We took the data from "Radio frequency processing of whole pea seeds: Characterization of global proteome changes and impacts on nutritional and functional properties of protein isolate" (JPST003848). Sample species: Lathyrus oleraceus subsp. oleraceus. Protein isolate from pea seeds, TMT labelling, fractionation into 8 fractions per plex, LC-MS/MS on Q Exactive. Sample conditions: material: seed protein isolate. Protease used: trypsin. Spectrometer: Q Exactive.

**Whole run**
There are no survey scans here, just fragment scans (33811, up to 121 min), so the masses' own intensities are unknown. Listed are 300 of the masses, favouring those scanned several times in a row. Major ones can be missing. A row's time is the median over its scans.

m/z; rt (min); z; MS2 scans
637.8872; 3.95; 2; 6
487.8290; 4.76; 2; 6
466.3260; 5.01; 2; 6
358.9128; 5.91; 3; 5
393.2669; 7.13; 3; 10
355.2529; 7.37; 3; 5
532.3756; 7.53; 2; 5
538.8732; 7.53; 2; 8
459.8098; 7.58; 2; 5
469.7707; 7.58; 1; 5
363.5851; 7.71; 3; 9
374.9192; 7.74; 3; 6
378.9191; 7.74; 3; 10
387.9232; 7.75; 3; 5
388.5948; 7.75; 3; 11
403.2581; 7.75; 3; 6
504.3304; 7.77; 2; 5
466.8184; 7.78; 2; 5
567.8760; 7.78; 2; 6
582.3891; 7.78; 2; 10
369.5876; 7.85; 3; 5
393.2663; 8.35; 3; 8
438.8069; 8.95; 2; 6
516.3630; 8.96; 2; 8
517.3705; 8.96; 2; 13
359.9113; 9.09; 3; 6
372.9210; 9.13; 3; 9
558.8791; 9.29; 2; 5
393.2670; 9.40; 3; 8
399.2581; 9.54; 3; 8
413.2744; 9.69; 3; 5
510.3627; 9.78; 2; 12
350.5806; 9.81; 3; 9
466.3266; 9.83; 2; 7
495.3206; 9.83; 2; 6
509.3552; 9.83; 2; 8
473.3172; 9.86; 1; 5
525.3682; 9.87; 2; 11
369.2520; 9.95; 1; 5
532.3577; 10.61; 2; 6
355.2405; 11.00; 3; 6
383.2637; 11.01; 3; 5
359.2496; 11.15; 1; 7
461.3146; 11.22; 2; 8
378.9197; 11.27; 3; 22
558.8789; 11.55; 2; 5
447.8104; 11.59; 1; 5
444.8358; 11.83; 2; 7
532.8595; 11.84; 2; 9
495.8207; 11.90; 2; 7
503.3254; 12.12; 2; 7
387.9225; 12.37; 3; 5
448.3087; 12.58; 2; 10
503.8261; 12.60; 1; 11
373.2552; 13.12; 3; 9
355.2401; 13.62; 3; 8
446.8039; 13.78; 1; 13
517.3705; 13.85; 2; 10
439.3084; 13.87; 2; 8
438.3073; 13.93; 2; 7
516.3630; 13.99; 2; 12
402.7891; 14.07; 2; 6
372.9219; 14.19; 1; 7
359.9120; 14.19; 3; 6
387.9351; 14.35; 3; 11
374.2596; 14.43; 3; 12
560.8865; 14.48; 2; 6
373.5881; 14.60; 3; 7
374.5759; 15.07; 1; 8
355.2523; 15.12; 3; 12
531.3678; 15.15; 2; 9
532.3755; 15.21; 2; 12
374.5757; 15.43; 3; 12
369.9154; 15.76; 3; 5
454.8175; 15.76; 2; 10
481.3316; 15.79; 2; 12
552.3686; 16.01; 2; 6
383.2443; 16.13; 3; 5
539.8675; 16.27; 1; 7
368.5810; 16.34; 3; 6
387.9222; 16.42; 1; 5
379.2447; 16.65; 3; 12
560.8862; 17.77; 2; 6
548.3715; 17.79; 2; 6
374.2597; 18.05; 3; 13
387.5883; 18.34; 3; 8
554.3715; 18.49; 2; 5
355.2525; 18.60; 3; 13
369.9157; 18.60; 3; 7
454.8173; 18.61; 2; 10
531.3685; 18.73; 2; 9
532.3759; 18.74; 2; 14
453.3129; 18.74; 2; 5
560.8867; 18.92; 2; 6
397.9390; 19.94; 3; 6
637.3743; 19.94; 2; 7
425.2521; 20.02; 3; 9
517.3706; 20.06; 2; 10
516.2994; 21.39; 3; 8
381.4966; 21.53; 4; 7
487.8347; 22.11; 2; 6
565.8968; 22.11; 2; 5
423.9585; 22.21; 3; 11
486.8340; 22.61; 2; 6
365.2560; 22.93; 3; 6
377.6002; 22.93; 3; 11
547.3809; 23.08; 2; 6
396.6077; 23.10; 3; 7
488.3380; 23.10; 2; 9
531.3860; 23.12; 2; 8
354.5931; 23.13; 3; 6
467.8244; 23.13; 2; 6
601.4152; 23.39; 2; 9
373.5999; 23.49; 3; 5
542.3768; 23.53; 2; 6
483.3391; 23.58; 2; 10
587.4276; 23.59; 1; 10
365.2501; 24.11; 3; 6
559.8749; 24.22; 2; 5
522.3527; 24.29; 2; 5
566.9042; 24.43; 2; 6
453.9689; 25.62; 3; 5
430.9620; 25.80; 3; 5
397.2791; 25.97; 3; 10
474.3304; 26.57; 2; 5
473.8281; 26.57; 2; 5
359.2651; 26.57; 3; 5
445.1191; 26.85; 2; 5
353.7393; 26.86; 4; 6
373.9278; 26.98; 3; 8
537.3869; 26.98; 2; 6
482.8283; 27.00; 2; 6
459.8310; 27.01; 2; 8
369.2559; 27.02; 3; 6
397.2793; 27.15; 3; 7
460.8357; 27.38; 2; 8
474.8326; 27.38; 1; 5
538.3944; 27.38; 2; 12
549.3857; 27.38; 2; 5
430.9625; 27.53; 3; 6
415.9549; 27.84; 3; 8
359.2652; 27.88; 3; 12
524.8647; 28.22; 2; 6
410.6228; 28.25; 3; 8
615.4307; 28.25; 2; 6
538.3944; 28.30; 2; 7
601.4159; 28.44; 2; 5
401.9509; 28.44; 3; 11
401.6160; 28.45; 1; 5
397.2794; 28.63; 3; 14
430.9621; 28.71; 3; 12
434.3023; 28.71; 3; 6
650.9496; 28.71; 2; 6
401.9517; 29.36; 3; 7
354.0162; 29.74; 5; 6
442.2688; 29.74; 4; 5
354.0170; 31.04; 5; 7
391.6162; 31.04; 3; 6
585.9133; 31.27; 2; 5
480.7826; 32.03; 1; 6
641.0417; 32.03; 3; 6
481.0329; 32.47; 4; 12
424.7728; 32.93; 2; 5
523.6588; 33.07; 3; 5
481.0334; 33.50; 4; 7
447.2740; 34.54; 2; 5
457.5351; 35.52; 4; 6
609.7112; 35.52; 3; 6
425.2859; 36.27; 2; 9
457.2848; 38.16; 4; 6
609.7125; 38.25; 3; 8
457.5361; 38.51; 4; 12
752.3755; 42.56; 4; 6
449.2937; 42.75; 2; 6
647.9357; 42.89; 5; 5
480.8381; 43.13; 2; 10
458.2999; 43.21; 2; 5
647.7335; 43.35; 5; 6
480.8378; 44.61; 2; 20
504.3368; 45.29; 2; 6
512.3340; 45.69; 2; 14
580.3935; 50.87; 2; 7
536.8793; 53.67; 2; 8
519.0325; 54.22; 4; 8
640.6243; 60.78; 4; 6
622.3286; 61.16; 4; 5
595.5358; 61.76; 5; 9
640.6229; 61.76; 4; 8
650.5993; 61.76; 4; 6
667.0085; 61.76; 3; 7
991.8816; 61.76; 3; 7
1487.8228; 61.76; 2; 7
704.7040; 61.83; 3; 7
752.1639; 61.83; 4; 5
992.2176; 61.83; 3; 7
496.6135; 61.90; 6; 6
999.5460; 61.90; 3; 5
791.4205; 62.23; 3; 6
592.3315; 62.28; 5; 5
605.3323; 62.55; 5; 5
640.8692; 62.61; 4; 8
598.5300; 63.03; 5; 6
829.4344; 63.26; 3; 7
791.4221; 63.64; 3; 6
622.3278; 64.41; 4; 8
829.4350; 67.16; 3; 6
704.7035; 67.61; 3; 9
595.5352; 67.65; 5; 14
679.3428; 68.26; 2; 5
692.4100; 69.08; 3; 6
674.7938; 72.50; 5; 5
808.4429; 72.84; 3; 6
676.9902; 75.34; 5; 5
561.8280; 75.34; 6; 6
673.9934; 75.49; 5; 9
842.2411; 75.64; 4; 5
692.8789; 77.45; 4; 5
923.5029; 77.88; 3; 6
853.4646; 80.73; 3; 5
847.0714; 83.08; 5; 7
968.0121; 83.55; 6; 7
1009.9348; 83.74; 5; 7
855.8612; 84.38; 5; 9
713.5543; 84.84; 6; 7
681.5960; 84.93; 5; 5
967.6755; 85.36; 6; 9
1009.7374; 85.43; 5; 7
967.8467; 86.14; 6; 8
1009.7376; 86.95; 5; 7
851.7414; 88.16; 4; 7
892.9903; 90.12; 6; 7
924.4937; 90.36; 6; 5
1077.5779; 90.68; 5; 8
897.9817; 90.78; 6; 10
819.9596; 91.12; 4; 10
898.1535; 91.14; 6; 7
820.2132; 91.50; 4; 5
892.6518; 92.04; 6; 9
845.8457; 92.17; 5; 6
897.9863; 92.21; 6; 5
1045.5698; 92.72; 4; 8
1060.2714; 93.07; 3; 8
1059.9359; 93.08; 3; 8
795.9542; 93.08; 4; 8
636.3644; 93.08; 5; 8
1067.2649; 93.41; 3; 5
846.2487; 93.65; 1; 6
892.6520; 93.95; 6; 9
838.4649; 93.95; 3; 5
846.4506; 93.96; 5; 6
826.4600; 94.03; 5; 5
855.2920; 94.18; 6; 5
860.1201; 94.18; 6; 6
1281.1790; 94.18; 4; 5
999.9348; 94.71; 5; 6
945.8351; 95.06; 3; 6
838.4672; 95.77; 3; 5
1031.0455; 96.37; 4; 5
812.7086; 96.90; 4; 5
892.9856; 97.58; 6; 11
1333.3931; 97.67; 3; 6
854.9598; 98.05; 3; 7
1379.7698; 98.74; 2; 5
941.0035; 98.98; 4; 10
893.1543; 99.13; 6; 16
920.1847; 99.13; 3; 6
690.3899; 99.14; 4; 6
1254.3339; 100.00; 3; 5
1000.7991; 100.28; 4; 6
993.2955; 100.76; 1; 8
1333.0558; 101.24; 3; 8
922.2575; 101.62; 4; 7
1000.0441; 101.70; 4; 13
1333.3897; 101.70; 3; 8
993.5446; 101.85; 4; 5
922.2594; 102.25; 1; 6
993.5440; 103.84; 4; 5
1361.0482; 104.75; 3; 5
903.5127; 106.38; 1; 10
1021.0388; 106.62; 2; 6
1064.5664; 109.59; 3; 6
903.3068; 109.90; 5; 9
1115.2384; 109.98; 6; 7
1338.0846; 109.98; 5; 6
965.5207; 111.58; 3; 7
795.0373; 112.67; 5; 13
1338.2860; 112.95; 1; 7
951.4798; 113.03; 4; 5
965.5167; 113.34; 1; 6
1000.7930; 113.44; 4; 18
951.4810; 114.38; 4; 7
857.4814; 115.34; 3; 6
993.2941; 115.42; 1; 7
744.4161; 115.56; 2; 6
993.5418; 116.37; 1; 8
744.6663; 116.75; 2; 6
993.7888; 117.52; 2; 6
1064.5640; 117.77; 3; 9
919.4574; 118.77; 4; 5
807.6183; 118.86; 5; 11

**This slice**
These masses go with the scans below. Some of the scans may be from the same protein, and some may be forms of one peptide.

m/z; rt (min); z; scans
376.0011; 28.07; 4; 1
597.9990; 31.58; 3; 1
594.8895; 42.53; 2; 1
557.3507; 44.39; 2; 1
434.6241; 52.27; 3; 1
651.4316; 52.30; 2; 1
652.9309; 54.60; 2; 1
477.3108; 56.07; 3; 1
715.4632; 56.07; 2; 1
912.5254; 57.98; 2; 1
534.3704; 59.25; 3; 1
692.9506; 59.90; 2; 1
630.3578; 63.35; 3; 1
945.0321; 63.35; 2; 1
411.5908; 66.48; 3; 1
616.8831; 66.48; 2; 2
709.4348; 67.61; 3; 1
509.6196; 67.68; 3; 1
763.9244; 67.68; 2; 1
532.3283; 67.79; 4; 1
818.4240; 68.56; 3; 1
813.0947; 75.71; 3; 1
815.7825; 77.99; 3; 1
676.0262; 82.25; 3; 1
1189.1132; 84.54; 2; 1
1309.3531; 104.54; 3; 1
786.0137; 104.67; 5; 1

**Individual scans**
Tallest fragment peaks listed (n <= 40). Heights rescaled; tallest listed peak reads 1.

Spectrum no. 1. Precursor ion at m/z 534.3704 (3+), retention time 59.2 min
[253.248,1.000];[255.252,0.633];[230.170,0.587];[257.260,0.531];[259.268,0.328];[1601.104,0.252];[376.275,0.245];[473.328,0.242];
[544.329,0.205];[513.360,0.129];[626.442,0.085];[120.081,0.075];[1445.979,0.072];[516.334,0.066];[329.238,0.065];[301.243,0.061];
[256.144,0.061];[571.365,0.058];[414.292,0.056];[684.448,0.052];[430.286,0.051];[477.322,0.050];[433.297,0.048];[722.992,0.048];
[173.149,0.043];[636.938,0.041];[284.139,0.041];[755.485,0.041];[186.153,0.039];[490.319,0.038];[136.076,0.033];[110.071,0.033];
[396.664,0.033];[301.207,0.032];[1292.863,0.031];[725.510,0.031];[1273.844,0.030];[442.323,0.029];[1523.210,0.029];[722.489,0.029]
Peptide: (+229.16)-VLELALK(+229.16)K(+229.16) (0.90)
Matched peaks:
- 230.170: intact tag
- 301.243: a(1)
- 329.238: b(1)
- 376.275: y(1)
- 442.323: b(2)
- 571.365: b(3)
- 636.938: y(7)(2+)
- 684.448: b(4)
- 755.485: b(5)
- 1601.104: p

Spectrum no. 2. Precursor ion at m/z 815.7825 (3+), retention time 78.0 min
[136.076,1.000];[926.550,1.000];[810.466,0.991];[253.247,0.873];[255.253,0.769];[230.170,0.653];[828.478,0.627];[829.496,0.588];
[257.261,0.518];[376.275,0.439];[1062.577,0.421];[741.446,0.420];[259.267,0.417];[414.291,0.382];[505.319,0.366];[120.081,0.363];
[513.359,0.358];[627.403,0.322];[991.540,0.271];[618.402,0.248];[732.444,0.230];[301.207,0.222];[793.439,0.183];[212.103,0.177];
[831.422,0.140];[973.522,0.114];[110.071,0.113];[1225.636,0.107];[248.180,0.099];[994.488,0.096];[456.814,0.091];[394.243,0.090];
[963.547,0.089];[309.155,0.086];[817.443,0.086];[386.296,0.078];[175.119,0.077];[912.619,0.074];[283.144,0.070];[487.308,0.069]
Peptide: (+229.16)-AIVNNSYAYFFPPNIEK(+229.16) (0.99)
Matched peaks:
- 120.081: imm(F)
- 136.076: imm(Y)
- 212.103: internal PN
- 230.170: intact tag
- 301.207: b(1)
- 309.155: internal PPN
- 376.275: y(1)
- 386.296: a(2)
- 414.291: b(2)
- 487.308: y(2)-H2O
- 505.319: y(2)
- 513.359: b(3)
- 618.402: y(3)
- 627.403: b(4)
- 732.444: y(4)
- 741.446: b(5)
- 810.466: b(6)-H2O
- 828.478: b(6)
- 829.496: y(5)
- 926.550: y(6)
- 963.547: a(7)
- 973.522: b(7)-H2O
- 991.540: b(7)
- 1062.577: b(8)
- 1225.636: b(9)

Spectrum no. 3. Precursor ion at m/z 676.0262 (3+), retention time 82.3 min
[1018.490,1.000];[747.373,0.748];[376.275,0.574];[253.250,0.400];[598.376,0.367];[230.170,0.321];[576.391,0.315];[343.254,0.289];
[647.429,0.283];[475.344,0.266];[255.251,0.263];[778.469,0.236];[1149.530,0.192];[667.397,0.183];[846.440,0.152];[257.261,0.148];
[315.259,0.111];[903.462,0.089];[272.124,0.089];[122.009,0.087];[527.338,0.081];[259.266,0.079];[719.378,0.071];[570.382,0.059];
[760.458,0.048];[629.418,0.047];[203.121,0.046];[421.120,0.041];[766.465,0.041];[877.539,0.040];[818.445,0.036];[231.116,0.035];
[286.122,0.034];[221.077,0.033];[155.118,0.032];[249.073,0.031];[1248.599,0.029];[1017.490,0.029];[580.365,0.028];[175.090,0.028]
Peptide: [+229.1629]-LPSAC[+45.9877]VGDMVMATVK[+229.1629] (0.90)
Matched peaks:
- 203.121: internal MV-CO
- 221.077: internal C[+45.9877]V-CO
- 230.170: intact tag
- 231.116: internal MV
- 249.073: internal C[+45.9877]V
- 272.124: internal VGD
- 315.259: a(1)
- 343.254: b(1)
- 376.275: y(1)
- 421.120: internal C[+45.9877]VGD
- 475.344: y(2)
- 527.338: b(3)
- 570.382: a(4)
- 576.391: y(3)
- 580.365: b(4)-H2O
- 598.376: b(4)
- 629.418: y(4)-H2O
- 647.429: y(4)
- 719.378: a(5)
- 747.373: b(5)
- 760.458: y(5)-H2O
- 778.469: y(5)
- 818.445: a(6)
- 846.440: b(6)
- 877.539: y(6)
- 903.462: b(7)
- 1018.490: b(8)
- 1149.530: b(9)
- 1248.599: b(10)

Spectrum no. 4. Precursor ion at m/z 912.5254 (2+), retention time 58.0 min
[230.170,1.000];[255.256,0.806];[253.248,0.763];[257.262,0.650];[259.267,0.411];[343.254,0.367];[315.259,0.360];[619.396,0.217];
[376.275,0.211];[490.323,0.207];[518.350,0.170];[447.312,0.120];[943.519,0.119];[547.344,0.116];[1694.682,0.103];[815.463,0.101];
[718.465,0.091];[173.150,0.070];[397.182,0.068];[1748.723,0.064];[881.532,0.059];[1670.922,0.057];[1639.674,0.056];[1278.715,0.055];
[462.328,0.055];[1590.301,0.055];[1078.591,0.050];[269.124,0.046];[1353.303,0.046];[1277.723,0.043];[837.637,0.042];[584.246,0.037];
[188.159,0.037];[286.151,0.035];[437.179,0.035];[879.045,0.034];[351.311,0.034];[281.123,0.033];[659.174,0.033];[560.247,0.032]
Peptide: (+229.16)-IFGPGNQYVTAAK(+229.16) (0.99)
Matched peaks:
- 230.170: intact tag
- 269.124: internal PGN
- 315.259: a(1)
- 343.254: b(1)
- 376.275: y(1)
- 397.182: internal PGNQ
- 447.312: y(2)
- 462.328: a(2)
- 490.323: b(2)
- 518.350: y(3)
- 547.344: b(3)
- 560.247: internal PGNQY
- 619.396: y(4)
- 718.465: y(5)
- 815.463: b(6)
- 881.532: y(6)
- 943.519: b(7)

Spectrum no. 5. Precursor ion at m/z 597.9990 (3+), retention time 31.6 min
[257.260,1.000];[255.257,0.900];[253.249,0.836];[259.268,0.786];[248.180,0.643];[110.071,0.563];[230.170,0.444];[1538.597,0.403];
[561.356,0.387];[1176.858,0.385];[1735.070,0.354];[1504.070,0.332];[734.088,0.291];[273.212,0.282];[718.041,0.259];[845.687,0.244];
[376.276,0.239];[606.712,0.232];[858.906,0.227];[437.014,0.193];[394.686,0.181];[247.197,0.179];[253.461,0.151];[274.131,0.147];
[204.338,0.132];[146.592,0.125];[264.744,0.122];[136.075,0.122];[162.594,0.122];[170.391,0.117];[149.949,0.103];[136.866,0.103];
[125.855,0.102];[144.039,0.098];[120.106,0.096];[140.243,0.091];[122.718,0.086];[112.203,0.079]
Peptide: not identified

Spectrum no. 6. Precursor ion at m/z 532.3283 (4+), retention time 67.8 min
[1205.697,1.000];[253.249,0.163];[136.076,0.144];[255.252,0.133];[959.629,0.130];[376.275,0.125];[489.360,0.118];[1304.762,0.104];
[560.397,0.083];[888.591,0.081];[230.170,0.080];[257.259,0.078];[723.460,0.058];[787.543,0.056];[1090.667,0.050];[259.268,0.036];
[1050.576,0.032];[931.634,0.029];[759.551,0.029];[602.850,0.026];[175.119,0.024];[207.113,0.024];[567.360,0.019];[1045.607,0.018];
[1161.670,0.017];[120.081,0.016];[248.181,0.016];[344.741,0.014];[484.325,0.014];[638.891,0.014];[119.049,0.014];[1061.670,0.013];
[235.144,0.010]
Peptide: (+229.16)-K(+229.16)TVTAMDVVYALK(+229.16) (0.99)
Matched peaks:
- 136.076: imm(Y)
- 230.170: intact tag
- 344.741: b(2)(2+)
- 376.275: y(1)
- 489.360: y(2)
- 560.397: y(3)
- 723.460: y(4)
- 759.551: a(3)
- 787.543: b(3)
- 888.591: b(4)
- 931.634: a(5)
- 959.629: b(5)
- 1090.667: b(6)
- 1205.697: b(7)
- 1304.762: b(8)

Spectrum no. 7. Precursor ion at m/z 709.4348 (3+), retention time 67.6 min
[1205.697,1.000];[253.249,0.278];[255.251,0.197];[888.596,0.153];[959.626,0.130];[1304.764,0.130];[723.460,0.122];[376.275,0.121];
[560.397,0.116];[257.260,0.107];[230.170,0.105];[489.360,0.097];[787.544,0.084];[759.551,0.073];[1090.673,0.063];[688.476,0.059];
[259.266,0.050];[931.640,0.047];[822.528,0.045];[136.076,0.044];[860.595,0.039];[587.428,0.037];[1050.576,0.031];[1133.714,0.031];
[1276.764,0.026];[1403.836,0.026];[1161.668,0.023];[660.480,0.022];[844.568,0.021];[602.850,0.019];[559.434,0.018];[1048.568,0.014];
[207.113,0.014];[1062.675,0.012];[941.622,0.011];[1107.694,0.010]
The same neutral mass as scan 6, in a different charge state and at about the same time. Shared peaks include that scan's b(5), b(6), b(7), b(8), y(1), y(2), y(3) and y(4).
Peptide: (+229.16)-K(+229.16)TVTAMDVVYALK(+229.16) (0.99)
Matched peaks:
- 136.076: imm(Y)
- 230.170: intact tag
- 376.275: y(1)
- 489.360: y(2)
- 559.434: a(1)
- 560.397: y(3)
- 587.428: b(1)
- 660.480: a(2)
- 688.476: b(2)
- 723.460: y(4)
- 759.551: a(3)
- 787.544: b(3)
- 822.528: y(5)
- 860.595: a(4)
- 888.596: b(4)
- 931.640: a(5)
- 941.622: b(5)-H2O
- 959.626: b(5)
- 1062.675: a(6)
- 1090.673: b(6)
- 1205.697: b(7)
- 1276.764: a(8)
- 1304.764: b(8)
- 1403.836: b(9)

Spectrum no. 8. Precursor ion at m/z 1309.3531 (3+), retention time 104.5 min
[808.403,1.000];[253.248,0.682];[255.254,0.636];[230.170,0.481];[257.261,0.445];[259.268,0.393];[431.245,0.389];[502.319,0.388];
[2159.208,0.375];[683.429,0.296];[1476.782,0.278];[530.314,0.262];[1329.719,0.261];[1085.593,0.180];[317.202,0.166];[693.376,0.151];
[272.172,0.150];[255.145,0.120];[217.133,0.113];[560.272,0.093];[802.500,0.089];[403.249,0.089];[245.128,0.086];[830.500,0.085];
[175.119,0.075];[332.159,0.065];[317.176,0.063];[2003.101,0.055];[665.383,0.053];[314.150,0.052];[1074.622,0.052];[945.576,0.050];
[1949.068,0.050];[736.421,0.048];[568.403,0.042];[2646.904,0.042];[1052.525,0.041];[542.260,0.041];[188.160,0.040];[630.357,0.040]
Peptide: (+229.16)-SNVYDPFSLDVWDPLK(+229.16)DFPFPSSALSASLPR (0.40)
Matched peaks:
- 175.119: y(1)
- 217.133: internal PF-CO
- 230.170: intact tag
- 245.128: internal PF
- 255.145: y(2)-NH3
- 272.172: y(2)
- 314.150: internal PFS-H2O
- 317.202: b(1)
- 332.159: internal PFS
- 403.249: a(2)
- 431.245: b(2)
- 502.319: a(3)
- 530.314: b(3)
- 560.272: internal PFSLD
- 568.403: internal PLK(+229.16)
- 630.357: y(6)
- 665.383: a(4)
- 683.429: internal DPLK(+229.16)
- 693.376: b(4)
- 808.403: b(5)
- 830.500: internal PLK(+229.16)DF
- 1052.525: b(7)
- 1085.593: y(11)
- 1329.719: y(13)
- 1476.782: y(14)
- 1949.068: y(16)
- 2159.208: y(18)

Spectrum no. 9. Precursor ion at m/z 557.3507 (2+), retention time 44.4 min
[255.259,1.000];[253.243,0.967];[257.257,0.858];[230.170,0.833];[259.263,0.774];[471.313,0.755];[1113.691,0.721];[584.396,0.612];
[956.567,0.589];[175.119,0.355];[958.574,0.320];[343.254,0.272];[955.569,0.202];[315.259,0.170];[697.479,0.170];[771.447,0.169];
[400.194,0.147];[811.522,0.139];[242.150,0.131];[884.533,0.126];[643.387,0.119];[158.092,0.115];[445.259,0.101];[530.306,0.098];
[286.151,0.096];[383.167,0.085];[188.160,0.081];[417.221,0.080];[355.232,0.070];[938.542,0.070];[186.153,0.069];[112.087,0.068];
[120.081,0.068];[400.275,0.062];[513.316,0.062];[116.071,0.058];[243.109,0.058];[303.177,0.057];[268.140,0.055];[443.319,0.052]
Peptide: (+229.16)-LQLINQR (0.99)
Matched peaks:
- 112.087: imm(R-NH3)
- 158.092: y(1)-NH3
- 175.119: y(1)
- 230.170: intact tag
- 286.151: y(2)-NH3
- 303.177: y(2)
- 315.259: a(1)
- 343.254: b(1)
- 355.232: internal QLI
- 400.194: y(3)-NH3
- 417.221: y(3)
- 443.319: a(2)
- 471.313: b(2)
- 530.306: y(4)
- 584.396: b(3)
- 643.387: y(5)
- 697.479: b(4)
- 771.447: y(6)
- 811.522: b(5)
- 1113.691: p

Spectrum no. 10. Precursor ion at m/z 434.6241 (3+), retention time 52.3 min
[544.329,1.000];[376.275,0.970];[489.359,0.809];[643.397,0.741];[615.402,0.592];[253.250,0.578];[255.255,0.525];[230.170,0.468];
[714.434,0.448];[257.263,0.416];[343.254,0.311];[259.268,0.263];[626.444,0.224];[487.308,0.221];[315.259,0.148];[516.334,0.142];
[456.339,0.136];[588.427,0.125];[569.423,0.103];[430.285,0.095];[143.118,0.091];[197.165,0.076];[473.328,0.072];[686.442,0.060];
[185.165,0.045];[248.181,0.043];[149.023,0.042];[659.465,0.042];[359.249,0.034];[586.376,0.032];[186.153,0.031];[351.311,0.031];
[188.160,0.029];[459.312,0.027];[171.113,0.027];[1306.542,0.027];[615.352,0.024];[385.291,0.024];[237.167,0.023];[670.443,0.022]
Peptide: (+229.16)-LSGGVAVLK(+229.16) (0.70); alternatively (+229.16)-LSGGVAVIK(+229.16) (0.30)
The sequence fits with Ile and with Leu.
Matched peaks under the best match:
- 143.118: internal VA-CO
- 171.113: internal VA
- 230.170: intact tag
- 315.259: a(1)
- 343.254: b(1)
- 359.249: y(1)-NH3
- 376.275: y(1)
- 430.285: b(2)
- 459.312: a(3)
- 487.308: b(3)
- 489.359: y(2)
- 516.334: a(4)
- 544.329: b(4)
- 588.427: y(3)
- 615.402: a(5)
- 643.397: b(5)
- 659.465: y(4)
- 686.442: a(6)
- 714.434: b(6)

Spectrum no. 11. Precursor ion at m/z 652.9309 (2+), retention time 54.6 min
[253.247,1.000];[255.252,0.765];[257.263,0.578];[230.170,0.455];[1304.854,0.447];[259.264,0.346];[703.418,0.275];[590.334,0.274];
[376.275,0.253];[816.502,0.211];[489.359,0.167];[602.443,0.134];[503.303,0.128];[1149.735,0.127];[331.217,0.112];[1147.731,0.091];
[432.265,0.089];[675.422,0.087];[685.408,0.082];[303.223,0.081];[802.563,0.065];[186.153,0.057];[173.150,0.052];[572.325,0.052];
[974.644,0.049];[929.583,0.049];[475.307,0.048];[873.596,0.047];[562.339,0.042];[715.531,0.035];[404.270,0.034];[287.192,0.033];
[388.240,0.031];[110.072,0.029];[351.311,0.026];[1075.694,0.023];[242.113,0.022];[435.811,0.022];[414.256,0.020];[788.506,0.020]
Peptide: (+229.16)-TTASLLLK(+229.16) (0.99)
Matched peaks:
- 230.170: intact tag
- 303.223: a(1)
- 331.217: b(1)
- 376.275: y(1)
- 404.270: a(2)
- 414.256: b(2)-H2O
- 432.265: b(2)
- 475.307: a(3)
- 489.359: y(2)
- 503.303: b(3)
- 562.339: a(4)
- 572.325: b(4)-H2O
- 590.334: b(4)
- 602.443: y(3)
- 675.422: a(5)
- 685.408: b(5)-H2O
- 703.418: b(5)
- 715.531: y(4)
- 788.506: a(6)
- 802.563: y(5)
- 816.502: b(6)
- 873.596: y(6)
- 929.583: b(7)
- 974.644: y(7)
- 1304.854: p

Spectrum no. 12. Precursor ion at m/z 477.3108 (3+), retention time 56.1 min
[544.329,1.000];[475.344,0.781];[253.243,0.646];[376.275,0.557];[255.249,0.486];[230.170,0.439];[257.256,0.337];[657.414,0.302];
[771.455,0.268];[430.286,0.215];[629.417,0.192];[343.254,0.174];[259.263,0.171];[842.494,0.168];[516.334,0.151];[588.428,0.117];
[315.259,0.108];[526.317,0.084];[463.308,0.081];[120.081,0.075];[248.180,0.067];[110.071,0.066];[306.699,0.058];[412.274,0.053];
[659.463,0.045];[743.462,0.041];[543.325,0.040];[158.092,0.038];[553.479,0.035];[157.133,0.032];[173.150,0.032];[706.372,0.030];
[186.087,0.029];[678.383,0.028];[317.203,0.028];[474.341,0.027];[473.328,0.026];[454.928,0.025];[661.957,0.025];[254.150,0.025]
Peptide: (+229.16)-ISNINAIVK(+229.16) (0.99)
Matched peaks:
- 158.092: internal NA-CO
- 186.087: internal NA
- 230.170: intact tag
- 315.259: a(1)
- 343.254: b(1)
- 376.275: y(1)
- 412.274: b(2)-H2O
- 430.286: b(2)
- 475.344: y(2)
- 516.334: a(3)
- 526.317: b(3)-H2O
- 544.329: b(3)
- 588.428: y(3)
- 629.417: a(4)
- 657.414: b(4)
- 659.463: y(4)
- 743.462: a(5)
- 771.455: b(5)
- 842.494: b(6)

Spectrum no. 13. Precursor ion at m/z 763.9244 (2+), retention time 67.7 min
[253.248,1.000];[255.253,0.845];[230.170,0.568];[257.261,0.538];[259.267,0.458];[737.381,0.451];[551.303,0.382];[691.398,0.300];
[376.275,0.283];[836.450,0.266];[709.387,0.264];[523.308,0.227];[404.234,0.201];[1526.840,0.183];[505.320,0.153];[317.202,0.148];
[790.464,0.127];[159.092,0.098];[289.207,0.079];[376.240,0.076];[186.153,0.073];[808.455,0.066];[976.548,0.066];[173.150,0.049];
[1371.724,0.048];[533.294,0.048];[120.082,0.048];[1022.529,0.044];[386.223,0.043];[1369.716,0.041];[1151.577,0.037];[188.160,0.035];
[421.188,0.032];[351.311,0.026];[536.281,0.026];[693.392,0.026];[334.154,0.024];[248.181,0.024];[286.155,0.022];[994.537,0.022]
Peptide: (+229.16)-SSFWVWEK(+229.16) (0.99)
Matched peaks:
- 120.082: imm(F)
- 159.092: imm(W)
- 230.170: intact tag
- 286.155: internal WV
- 289.207: a(1)
- 317.202: b(1)
- 334.154: internal FW
- 376.240: a(2)
- 376.275: y(1)
- 386.223: b(2)-H2O
- 404.234: b(2)
- 421.188: internal SFW
- 505.320: y(2)
- 523.308: a(3)
- 533.294: b(3)-H2O
- 551.303: b(3)
- 691.398: y(3)
- 709.387: a(4)
- 737.381: b(4)
- 790.464: y(4)
- 808.455: a(5)
- 836.450: b(5)
- 976.548: y(5)
- 994.537: a(6)
- 1022.529: b(6)
- 1151.577: b(7)
- 1526.840: p

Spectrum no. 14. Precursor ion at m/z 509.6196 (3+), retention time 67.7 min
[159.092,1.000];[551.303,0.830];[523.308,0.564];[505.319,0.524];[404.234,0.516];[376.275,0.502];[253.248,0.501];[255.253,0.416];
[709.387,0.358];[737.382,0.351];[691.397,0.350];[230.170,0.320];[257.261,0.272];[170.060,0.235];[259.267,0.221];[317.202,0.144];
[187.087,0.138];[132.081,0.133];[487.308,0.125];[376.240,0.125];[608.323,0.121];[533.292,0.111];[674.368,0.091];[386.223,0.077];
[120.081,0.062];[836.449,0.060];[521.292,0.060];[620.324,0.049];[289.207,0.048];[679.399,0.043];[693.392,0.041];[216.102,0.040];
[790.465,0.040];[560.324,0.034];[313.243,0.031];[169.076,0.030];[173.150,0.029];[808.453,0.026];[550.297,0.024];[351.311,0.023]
Same neutral mass as scan 13, at another charge and at about the same time. The peaks in common include that scan's b(2), b(3), b(4), b(5), y(1), y(2), y(3) and y(4).
Peptide: (+229.16)-SSFWVWEK(+229.16) (0.99)
Matched peaks:
- 120.081: imm(F)
- 159.092: imm(W)
- 230.170: intact tag
- 289.207: a(1)
- 317.202: b(1)
- 376.240: a(2)
- 376.275: y(1)
- 386.223: b(2)-H2O
- 404.234: b(2)
- 487.308: y(2)-H2O
- 505.319: y(2)
- 523.308: a(3)
- 533.292: b(3)-H2O
- 551.303: b(3)
- 674.368: y(3)-NH3
- 691.397: y(3)
- 709.387: a(4)
- 737.382: b(4)
- 790.465: y(4)
- 808.453: a(5)
- 836.449: b(5)

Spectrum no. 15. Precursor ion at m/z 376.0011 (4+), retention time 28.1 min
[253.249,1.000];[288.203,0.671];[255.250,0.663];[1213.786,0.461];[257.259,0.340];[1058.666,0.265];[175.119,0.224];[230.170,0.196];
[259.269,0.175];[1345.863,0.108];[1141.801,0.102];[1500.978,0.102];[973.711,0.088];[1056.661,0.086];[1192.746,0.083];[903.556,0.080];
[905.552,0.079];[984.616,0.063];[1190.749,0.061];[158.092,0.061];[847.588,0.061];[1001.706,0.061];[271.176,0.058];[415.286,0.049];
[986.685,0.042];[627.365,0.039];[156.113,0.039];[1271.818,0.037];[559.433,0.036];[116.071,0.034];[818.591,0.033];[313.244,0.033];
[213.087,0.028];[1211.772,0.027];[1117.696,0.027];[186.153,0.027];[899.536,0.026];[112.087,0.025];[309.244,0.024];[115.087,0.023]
Peptide: (+229.16)-K(+229.16)GK(+229.16)PDLR (0.95)
Matched peaks:
- 112.087: imm(R-NH3)
- 158.092: y(1)-NH3
- 175.119: y(1)
- 230.170: intact tag
- 271.176: y(2)-NH3
- 288.203: y(2)
- 559.433: a(1)
- 627.365: internal GK(+229.16)PD
- 973.711: a(3)
- 1001.706: b(3)
- 1213.786: b(5)
- 1500.978: p

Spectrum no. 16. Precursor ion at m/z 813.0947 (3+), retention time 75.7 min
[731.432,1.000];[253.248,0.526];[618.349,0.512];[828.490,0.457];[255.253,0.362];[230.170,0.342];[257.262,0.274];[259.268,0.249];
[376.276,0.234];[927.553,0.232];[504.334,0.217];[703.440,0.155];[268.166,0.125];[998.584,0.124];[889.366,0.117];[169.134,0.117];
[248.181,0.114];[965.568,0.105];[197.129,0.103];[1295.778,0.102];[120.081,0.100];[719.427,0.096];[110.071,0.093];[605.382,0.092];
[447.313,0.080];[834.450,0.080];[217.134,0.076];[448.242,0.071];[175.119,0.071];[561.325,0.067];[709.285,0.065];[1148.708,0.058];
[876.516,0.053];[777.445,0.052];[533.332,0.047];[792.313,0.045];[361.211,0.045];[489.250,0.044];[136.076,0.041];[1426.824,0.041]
Peptide: [+229.1629]-MSLGLPVAATVNC[+45.9877]ADNTGAK[+229.1629] (0.90)
Matched peaks:
- 169.134: internal PV-CO
- 197.129: internal PV
- 230.170: intact tag
- 268.166: internal GLP
- 361.211: b(1)
- 376.276: y(1)
- 447.313: y(2)
- 448.242: b(2)
- 504.334: y(3)
- 533.332: a(3)
- 561.325: b(3)
- 605.382: y(4)
- 618.349: b(4)
- 703.440: a(5)
- 719.427: y(5)
- 731.432: b(5)
- 828.490: b(6)
- 834.450: y(6)
- 927.553: b(7)
- 998.584: b(8)

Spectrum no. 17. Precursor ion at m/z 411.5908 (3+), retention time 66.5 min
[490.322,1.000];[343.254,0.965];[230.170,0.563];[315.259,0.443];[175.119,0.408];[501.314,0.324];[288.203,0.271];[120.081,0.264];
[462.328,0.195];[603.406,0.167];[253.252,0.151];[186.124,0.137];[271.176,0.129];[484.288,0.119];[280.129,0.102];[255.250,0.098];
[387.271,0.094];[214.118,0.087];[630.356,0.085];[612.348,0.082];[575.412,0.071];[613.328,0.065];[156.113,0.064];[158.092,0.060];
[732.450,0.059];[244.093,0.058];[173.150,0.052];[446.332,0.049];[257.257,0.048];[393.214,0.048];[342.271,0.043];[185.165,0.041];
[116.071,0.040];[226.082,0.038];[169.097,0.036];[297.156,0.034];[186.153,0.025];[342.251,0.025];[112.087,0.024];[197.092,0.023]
Peptide: (+229.16)-IFLENVIR (0.99)
Matched peaks:
- 112.087: imm(R-NH3)
- 120.081: imm(F)
- 158.092: y(1)-NH3
- 175.119: y(1)
- 186.124: internal NV-CO
- 214.118: internal NV
- 226.082: internal EN-H2O
- 230.170: intact tag
- 244.093: internal EN
- 271.176: y(2)-NH3
- 288.203: y(2)
- 315.259: a(1)
- 343.254: b(1)
- 387.271: y(3)
- 462.328: a(2)
- 484.288: y(4)-NH3
- 490.322: b(2)
- 501.314: y(4)
- 575.412: a(3)
- 603.406: b(3)
- 612.348: y(5)-H2O
- 613.328: y(5)-NH3
- 630.356: y(5)
- 732.450: b(4)

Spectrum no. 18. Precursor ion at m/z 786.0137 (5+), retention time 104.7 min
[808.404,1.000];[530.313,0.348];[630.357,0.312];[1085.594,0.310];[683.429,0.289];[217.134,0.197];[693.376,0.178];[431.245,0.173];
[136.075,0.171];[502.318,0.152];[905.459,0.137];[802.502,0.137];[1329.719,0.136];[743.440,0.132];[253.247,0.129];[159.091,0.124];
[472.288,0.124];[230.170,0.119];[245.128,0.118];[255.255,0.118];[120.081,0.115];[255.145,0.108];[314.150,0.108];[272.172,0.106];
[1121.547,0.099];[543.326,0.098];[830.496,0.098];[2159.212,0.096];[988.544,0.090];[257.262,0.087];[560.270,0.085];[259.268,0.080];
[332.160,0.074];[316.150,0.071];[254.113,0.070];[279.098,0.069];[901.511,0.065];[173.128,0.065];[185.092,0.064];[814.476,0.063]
Peptide: (+229.16)-SNVYDPFSLDVWDPLK(+229.16)DFPFPSSALSASLPR (0.75)
Matched peaks:
- 120.081: imm(F)
- 136.075: imm(Y)
- 159.091: imm(W)
- 185.092: internal PS
- 217.134: internal PF-CO
- 230.170: intact tag
- 245.128: internal PF
- 255.145: y(2)-NH3
- 272.172: y(2)
- 279.098: internal YD
- 314.150: internal PFS-H2O
- 316.150: internal SLD
- 332.160: internal PFS
- 431.245: b(2)
- 472.288: y(4)
- 502.318: a(3)
- 530.313: b(3)
- 543.326: y(5)
- 560.270: internal PFSLD
- 630.357: y(6)
- 683.429: internal DPLK(+229.16)
- 693.376: b(4)
- 743.440: y(7)
- 808.404: b(5)
- 814.476: y(8)
- 830.496: internal PLK(+229.16)DF
- 901.511: y(9)
- 905.459: b(6)
- 988.544: y(10)
- 1085.594: y(11)
- 1121.547: b(8)-H2O
- 1329.719: y(13)
- 2159.212: y(18)

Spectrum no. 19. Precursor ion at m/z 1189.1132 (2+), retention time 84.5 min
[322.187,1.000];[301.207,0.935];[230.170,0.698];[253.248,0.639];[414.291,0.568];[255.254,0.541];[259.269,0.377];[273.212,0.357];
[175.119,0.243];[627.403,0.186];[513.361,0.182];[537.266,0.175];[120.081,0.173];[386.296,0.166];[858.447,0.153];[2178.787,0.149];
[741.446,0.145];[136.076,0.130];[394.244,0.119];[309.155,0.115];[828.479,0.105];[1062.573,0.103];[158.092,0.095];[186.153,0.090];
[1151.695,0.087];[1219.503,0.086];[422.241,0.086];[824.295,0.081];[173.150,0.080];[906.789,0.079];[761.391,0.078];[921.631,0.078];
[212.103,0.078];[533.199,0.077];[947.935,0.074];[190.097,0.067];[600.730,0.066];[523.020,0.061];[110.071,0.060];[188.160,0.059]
Peptide: (+229.16)-AIVNNSYAYFFPPNIDFR (0.99)
Matched peaks:
- 120.081: imm(F)
- 136.076: imm(Y)
- 158.092: y(1)-NH3
- 175.119: y(1)
- 212.103: internal PN
- 230.170: intact tag
- 273.212: a(1)
- 301.207: b(1)
- 309.155: internal PPN
- 322.187: y(2)
- 386.296: a(2)
- 414.291: b(2)
- 422.241: internal PPNI
- 513.361: b(3)
- 537.266: internal PPNID
- 627.403: b(4)
- 741.446: b(5)
- 761.391: y(6)
- 828.479: b(6)
- 858.447: y(7)
- 1062.573: b(8)

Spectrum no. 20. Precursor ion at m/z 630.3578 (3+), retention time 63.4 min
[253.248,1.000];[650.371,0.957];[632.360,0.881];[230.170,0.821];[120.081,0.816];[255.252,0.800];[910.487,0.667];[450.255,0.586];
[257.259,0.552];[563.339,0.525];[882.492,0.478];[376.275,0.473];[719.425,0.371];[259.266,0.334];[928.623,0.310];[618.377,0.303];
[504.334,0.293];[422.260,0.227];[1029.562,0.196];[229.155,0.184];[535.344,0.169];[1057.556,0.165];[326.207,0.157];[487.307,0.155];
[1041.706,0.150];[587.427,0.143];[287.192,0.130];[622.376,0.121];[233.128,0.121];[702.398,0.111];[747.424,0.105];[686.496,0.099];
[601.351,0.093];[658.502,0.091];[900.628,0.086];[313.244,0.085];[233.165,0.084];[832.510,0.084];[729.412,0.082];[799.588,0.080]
Peptide: (+229.16)-GYISPYFITNQK(+229.16) (0.99)
Matched peaks:
- 120.081: imm(F)
- 230.170: intact tag
- 287.192: b(1)
- 376.275: y(1)
- 422.260: a(2)
- 450.255: b(2)
- 487.307: y(2)-NH3
- 504.334: y(2)
- 535.344: a(3)
- 563.339: b(3)
- 601.351: y(3)-NH3
- 618.377: y(3)
- 622.376: a(4)
- 632.360: b(4)-H2O
- 650.371: b(4)
- 702.398: y(4)-NH3
- 719.425: y(4)
- 729.412: b(5)-H2O
- 747.424: b(5)
- 832.510: y(5)
- 882.492: a(6)
- 910.487: b(6)
- 1029.562: a(7)
- 1057.556: b(7)

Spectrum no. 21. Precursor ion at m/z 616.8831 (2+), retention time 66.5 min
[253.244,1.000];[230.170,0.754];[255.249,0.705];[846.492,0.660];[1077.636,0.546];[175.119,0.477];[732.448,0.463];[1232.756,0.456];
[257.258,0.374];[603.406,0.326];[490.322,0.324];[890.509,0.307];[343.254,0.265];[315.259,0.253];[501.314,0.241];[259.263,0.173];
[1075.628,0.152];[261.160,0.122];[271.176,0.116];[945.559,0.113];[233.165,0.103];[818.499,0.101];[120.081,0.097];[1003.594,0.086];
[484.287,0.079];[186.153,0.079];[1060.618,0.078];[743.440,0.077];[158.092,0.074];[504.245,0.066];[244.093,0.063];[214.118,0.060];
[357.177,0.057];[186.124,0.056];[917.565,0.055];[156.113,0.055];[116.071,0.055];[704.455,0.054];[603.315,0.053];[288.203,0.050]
The same neutral mass as scan 17, at another charge and at about the same time. The peaks in common include that scan's b(1), b(2), b(3), b(4), y(1), y(2) and y(4).
Peptide: (+229.16)-IFLENVIR (0.99)
Matched peaks:
- 120.081: imm(F)
- 158.092: y(1)-NH3
- 175.119: y(1)
- 186.124: internal NV-CO
- 214.118: internal NV
- 230.170: intact tag
- 233.165: internal FL-CO
- 244.093: internal EN
- 261.160: internal FL
- 271.176: y(2)-NH3
- 288.203: y(2)
- 315.259: a(1)
- 343.254: b(1)
- 357.177: internal LEN
- 484.287: y(4)-NH3
- 490.322: b(2)
- 501.314: y(4)
- 504.245: internal FLEN
- 603.406: b(3)
- 704.455: a(4)
- 732.448: b(4)
- 743.440: y(6)
- 818.499: a(5)
- 846.492: b(5)
- 890.509: y(7)
- 917.565: a(6)
- 945.559: b(6)
- 1232.756: p

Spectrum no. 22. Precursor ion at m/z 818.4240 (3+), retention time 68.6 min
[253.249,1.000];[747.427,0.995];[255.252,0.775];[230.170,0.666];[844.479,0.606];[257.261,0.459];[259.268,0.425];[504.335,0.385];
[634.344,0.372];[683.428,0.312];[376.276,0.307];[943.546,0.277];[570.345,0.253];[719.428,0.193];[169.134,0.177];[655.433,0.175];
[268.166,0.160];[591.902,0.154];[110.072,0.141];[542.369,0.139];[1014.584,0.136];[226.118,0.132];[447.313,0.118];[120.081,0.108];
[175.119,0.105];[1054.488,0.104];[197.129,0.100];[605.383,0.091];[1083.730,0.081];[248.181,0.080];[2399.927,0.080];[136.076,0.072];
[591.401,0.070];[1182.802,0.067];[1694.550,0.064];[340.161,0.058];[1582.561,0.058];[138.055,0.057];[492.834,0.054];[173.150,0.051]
Compared with scan 16, the neutral mass is about 15.99 Da heavier. Recurring here: that scan's y(1), y(2), y(3), y(4) and y(5). Shifted by that mass: scan 16's b(4) to 634.344, b(5) to 747.427, b(6) to 844.479, b(7) to 943.546, b(8) to 1014.584.
Peptide: [+229.1629]-M[+15.9949]SLGLPVAATVNC[+45.9877]ADNTGAK[+229.1629] (0.90)
Matched peaks:
- 230.170: intact tag
- 268.166: internal GLP
- 376.276: y(1)
- 447.313: y(2)
- 504.335: y(3)
- 570.345: b(4)-CH4SO
- 605.383: y(4)
- 634.344: b(4)
- 683.428: b(5)-CH4SO
- 719.428: y(5)
- 747.427: b(5)
- 844.479: b(6)
- 943.546: b(7)
- 1014.584: b(8)
- 1054.488: y(8)

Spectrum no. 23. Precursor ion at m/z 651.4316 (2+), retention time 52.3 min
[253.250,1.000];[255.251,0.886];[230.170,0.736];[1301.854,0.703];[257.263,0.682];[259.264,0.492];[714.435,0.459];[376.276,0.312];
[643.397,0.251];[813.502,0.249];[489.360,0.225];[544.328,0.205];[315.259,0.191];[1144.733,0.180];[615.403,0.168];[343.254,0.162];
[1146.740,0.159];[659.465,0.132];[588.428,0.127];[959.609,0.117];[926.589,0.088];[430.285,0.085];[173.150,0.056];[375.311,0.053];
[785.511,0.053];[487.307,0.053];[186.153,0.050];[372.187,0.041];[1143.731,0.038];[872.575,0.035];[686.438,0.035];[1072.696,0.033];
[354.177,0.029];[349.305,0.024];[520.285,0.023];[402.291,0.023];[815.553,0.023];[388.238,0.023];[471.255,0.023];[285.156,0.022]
Peptide: (+229.16)-LSGGVAVLK(+229.16) (0.70); alternatively (+229.16)-LSGGVAVIK(+229.16) (0.30)
The sequence fits with Ile and with Leu.
Matched peaks under the best match:
- 230.170: intact tag
- 285.156: internal GGVA
- 315.259: a(1)
- 343.254: b(1)
- 376.276: y(1)
- 402.291: a(2)
- 430.285: b(2)
- 487.307: b(3)
- 489.360: y(2)
- 544.328: b(4)
- 588.428: y(3)
- 615.403: a(5)
- 643.397: b(5)
- 659.465: y(4)
- 686.438: a(6)
- 714.435: b(6)
- 785.511: a(7)
- 813.502: b(7)
- 815.553: y(6)
- 872.575: y(7)
- 926.589: b(8)
- 959.609: y(8)
- 1301.854: p

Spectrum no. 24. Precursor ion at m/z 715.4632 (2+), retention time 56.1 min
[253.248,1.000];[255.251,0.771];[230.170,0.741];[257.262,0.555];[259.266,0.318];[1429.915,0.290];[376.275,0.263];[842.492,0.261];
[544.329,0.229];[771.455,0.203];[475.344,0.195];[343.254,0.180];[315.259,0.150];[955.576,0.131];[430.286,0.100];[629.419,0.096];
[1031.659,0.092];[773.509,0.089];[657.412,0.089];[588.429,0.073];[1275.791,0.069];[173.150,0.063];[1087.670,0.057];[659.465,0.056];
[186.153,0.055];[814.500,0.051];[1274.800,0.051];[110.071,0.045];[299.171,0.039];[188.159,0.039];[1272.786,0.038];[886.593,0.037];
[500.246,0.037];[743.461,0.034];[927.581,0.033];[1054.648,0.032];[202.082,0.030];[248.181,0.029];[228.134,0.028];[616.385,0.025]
Same neutral mass as scan 12, at another charge and at about the same time. Shared peaks include scan 12's b(3), b(4), b(5), b(6), y(1), y(2), y(3) and y(4).
Peptide: (+229.16)-ISNINAIVK(+229.16) (0.99)
Matched peaks:
- 230.170: intact tag
- 299.171: internal INA
- 315.259: a(1)
- 343.254: b(1)
- 376.275: y(1)
- 430.286: b(2)
- 475.344: y(2)
- 544.329: b(3)
- 588.429: y(3)
- 629.419: a(4)
- 657.412: b(4)
- 659.465: y(4)
- 743.461: a(5)
- 771.455: b(5)
- 773.509: y(5)
- 814.500: a(6)
- 842.492: b(6)
- 886.593: y(6)
- 927.581: a(7)
- 955.576: b(7)
- 1054.648: b(8)
- 1087.670: y(8)
- 1429.915: p

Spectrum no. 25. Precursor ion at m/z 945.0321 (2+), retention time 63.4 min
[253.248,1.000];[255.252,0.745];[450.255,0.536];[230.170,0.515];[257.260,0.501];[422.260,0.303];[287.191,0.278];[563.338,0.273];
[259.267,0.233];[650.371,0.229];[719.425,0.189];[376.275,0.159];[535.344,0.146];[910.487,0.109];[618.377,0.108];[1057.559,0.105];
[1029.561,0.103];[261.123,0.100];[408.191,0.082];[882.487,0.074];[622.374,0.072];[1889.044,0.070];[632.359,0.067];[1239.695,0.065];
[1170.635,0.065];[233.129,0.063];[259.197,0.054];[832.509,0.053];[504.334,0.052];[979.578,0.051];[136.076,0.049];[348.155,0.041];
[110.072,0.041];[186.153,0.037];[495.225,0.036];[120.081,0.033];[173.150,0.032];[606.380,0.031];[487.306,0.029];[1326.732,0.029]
The same neutral mass as scan 20, at another charge and at about the same time. The peaks in common include that scan's b(4), b(6), b(7), y(1), y(2), y(3), y(4) and y(5).
Peptide: (+229.16)-GYISPYFITNQK(+229.16) (0.99)
Matched peaks:
- 120.081: imm(F)
- 136.076: imm(Y)
- 230.170: intact tag
- 233.129: internal PY-CO
- 259.197: a(1)
- 261.123: internal PY
- 287.191: b(1)
- 348.155: internal SPY
- 376.275: y(1)
- 408.191: internal PYF
- 422.260: a(2)
- 450.255: b(2)
- 487.306: y(2)-NH3
- 495.225: internal SPYF
- 504.334: y(2)
- 535.344: a(3)
- 563.338: b(3)
- 618.377: y(3)
- 622.374: a(4)
- 632.359: b(4)-H2O
- 650.371: b(4)
- 719.425: y(4)
- 832.509: y(5)
- 882.487: a(6)
- 910.487: b(6)
- 979.578: y(6)
- 1029.561: a(7)
- 1057.559: b(7)
- 1170.635: b(8)
- 1239.695: y(8)
- 1326.732: y(9)

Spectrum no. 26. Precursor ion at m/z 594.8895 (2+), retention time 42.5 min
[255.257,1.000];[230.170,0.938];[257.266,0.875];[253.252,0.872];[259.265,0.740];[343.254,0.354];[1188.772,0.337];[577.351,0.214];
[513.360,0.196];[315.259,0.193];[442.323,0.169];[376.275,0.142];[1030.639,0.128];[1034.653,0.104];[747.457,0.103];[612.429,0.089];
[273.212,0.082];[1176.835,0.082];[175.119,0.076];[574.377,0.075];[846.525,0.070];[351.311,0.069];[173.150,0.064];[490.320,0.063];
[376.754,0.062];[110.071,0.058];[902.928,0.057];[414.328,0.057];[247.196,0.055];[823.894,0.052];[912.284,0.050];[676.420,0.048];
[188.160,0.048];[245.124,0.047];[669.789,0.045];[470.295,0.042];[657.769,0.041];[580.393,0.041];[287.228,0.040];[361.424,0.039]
Peptide: (+229.16)-LVAVSNK(+229.16) (0.99)
Matched peaks:
- 230.170: intact tag
- 315.259: a(1)
- 343.254: b(1)
- 376.275: y(1)
- 414.328: a(2)
- 442.323: b(2)
- 490.320: y(2)
- 513.360: b(3)
- 577.351: y(3)
- 612.429: b(4)
- 676.420: y(4)
- 747.457: y(5)
- 846.525: y(6)
- 1188.772: p

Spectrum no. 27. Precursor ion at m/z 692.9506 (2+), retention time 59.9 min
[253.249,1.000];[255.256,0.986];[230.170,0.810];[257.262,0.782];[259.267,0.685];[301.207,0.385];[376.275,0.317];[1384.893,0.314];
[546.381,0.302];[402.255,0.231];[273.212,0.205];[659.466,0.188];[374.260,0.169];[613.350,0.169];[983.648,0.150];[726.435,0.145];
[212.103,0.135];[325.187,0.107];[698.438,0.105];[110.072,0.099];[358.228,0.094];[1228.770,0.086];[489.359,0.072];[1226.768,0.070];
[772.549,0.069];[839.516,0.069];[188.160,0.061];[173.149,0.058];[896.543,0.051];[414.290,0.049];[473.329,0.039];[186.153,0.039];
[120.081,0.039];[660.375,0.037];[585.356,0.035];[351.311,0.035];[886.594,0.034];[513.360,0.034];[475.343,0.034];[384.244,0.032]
Peptide: (+229.16)-ATPNLLGLK(+229.16) (0.99)
Matched peaks:
- 230.170: intact tag
- 273.212: a(1)
- 301.207: b(1)
- 325.187: internal PNL
- 374.260: a(2)
- 376.275: y(1)
- 384.244: b(2)-H2O
- 402.255: b(2)
- 489.359: y(2)
- 546.381: y(3)
- 585.356: a(4)
- 613.350: b(4)
- 659.466: y(4)
- 698.438: a(5)
- 726.435: b(5)
- 772.549: y(5)
- 839.516: b(6)
- 886.594: y(6)
- 896.543: b(7)
- 983.648: y(7)
- 1384.893: p

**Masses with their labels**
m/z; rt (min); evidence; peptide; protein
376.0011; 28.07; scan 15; (+229.16)-K(+229.16)GK(+229.16)PDLR; 60S ribosomal protein L23A (A0A9D4W3X7)
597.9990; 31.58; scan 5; unknown; -
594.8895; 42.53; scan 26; (+229.16)-LVAVSNK(+229.16); Purple acid phosphatase (A0A9D5AS75)
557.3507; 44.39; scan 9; (+229.16)-LQLINQR; Purple acid phosphatase (A0A9D5AS75)
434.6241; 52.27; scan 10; (+229.16)-LSGGVAVLK(+229.16) (I or L uncertain); Chaperonin CPN60-2, mitochondrial (A0A9D5ABC0)
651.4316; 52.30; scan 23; (+229.16)-LSGGVAVLK(+229.16) (I or L uncertain); Chaperonin CPN60-2, mitochondrial (A0A9D5ABC0)
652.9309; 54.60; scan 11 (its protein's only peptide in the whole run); (+229.16)-TTASLLLK(+229.16); DUF3700 domain-containing protein (A0A9D5BPD9) (rests on one peptide)
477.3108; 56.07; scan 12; (+229.16)-ISNINAIVK(+229.16); Chaperonin CPN60-2, mitochondrial (A0A9D5ABC0)
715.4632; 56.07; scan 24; (+229.16)-ISNINAIVK(+229.16); Chaperonin CPN60-2, mitochondrial (A0A9D5ABC0)
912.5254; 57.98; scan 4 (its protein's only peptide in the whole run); (+229.16)-IFGPGNQYVTAAK(+229.16); Histidinol dehydrogenase, chloroplastic (A0A9D5BNL5) (rests on one peptide)
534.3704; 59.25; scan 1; (+229.16)-VLELALK(+229.16)K(+229.16); Chaperonin CPN60-2, mitochondrial (A0A9D5ABC0)
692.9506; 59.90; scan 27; (+229.16)-ATPNLLGLK(+229.16); Purple acid phosphatase (A0A9D5AS75)
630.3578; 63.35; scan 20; (+229.16)-GYISPYFITNQK(+229.16); Chaperonin CPN60-2, mitochondrial (A0A9D5ABC0)
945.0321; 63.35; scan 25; (+229.16)-GYISPYFITNQK(+229.16); Chaperonin CPN60-2, mitochondrial (A0A9D5ABC0)
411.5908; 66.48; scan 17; (+229.16)-IFLENVIR; Histone H4 (P62788)
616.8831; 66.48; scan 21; (+229.16)-IFLENVIR; Histone H4 (P62788)
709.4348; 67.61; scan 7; (+229.16)-K(+229.16)TVTAMDVVYALK(+229.16); Histone H4 (P62788)
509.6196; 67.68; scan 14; (+229.16)-SSFWVWEK(+229.16); Transmembrane protein (A0A9D5A412)
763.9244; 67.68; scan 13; (+229.16)-SSFWVWEK(+229.16); Transmembrane protein (A0A9D5A412)
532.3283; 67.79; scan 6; (+229.16)-K(+229.16)TVTAMDVVYALK(+229.16); Histone H4 (P62788)
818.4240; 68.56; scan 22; [+229.1629]-M[+15.9949]SLGLPVAATVNC[+45.9877]ADNTGAK[+229.1629]; 60S ribosomal protein L23A (A0A9D4W3X7)
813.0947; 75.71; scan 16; [+229.1629]-MSLGLPVAATVNC[+45.9877]ADNTGAK[+229.1629]; 60S ribosomal protein L23A (A0A9D4W3X7)
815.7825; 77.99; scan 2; (+229.16)-AIVNNSYAYFFPPNIEK(+229.16); a variant or close relative of Transmembrane protein (A0A9D5A412)
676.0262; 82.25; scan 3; [+229.1629]-LPSAC[+45.9877]VGDMVMATVK[+229.1629]; 60S ribosomal protein L23A (A0A9D4W3X7)
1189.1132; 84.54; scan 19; (+229.16)-AIVNNSYAYFFPPNIDFR; Transmembrane protein (A0A9D5A412)
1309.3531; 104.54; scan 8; (+229.16)-SNVYDPFSLDVWDPLK(+229.16)DFPFPSSALSASLPR (only a guess); -
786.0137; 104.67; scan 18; (+229.16)-SNVYDPFSLDVWDPLK(+229.16)DFPFPSSALSASLPR (uncertain); -

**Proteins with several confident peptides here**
- Scans 1, 10, 12, 20, 23, 24 and 25: 4 peptides of Chaperonin CPN60-2, mitochondrial (KIW84_064624, A0A9D5ABC0). These scans cover residues 229-240, 258-274 and 403-411 of its 579 residues.
- Scans 2, 13, 14 and 19: 3 peptides of Transmembrane protein (KIW84_076844, A0A9D5A412) or of its close relatives.
- Scans 3, 15, 16 and 22: 3 peptides of 60S ribosomal protein L23A (KIW84_031938, A0A9D4W3X7). These scans cover residues 16-35 and 52-73 of its 140 residues.
- Scans 6, 7, 17 and 21: 2 peptides of Histone H4 (P62788). These scans cover residues 61-68 and 80-92 of its 103 residues.
- Scans 9, 26 and 27: 3 peptides of Purple acid phosphatase (KIW84_043786, A0A9D5AS75). These scans cover residues 52-60, 134-140 and 157-163 of its 615 residues.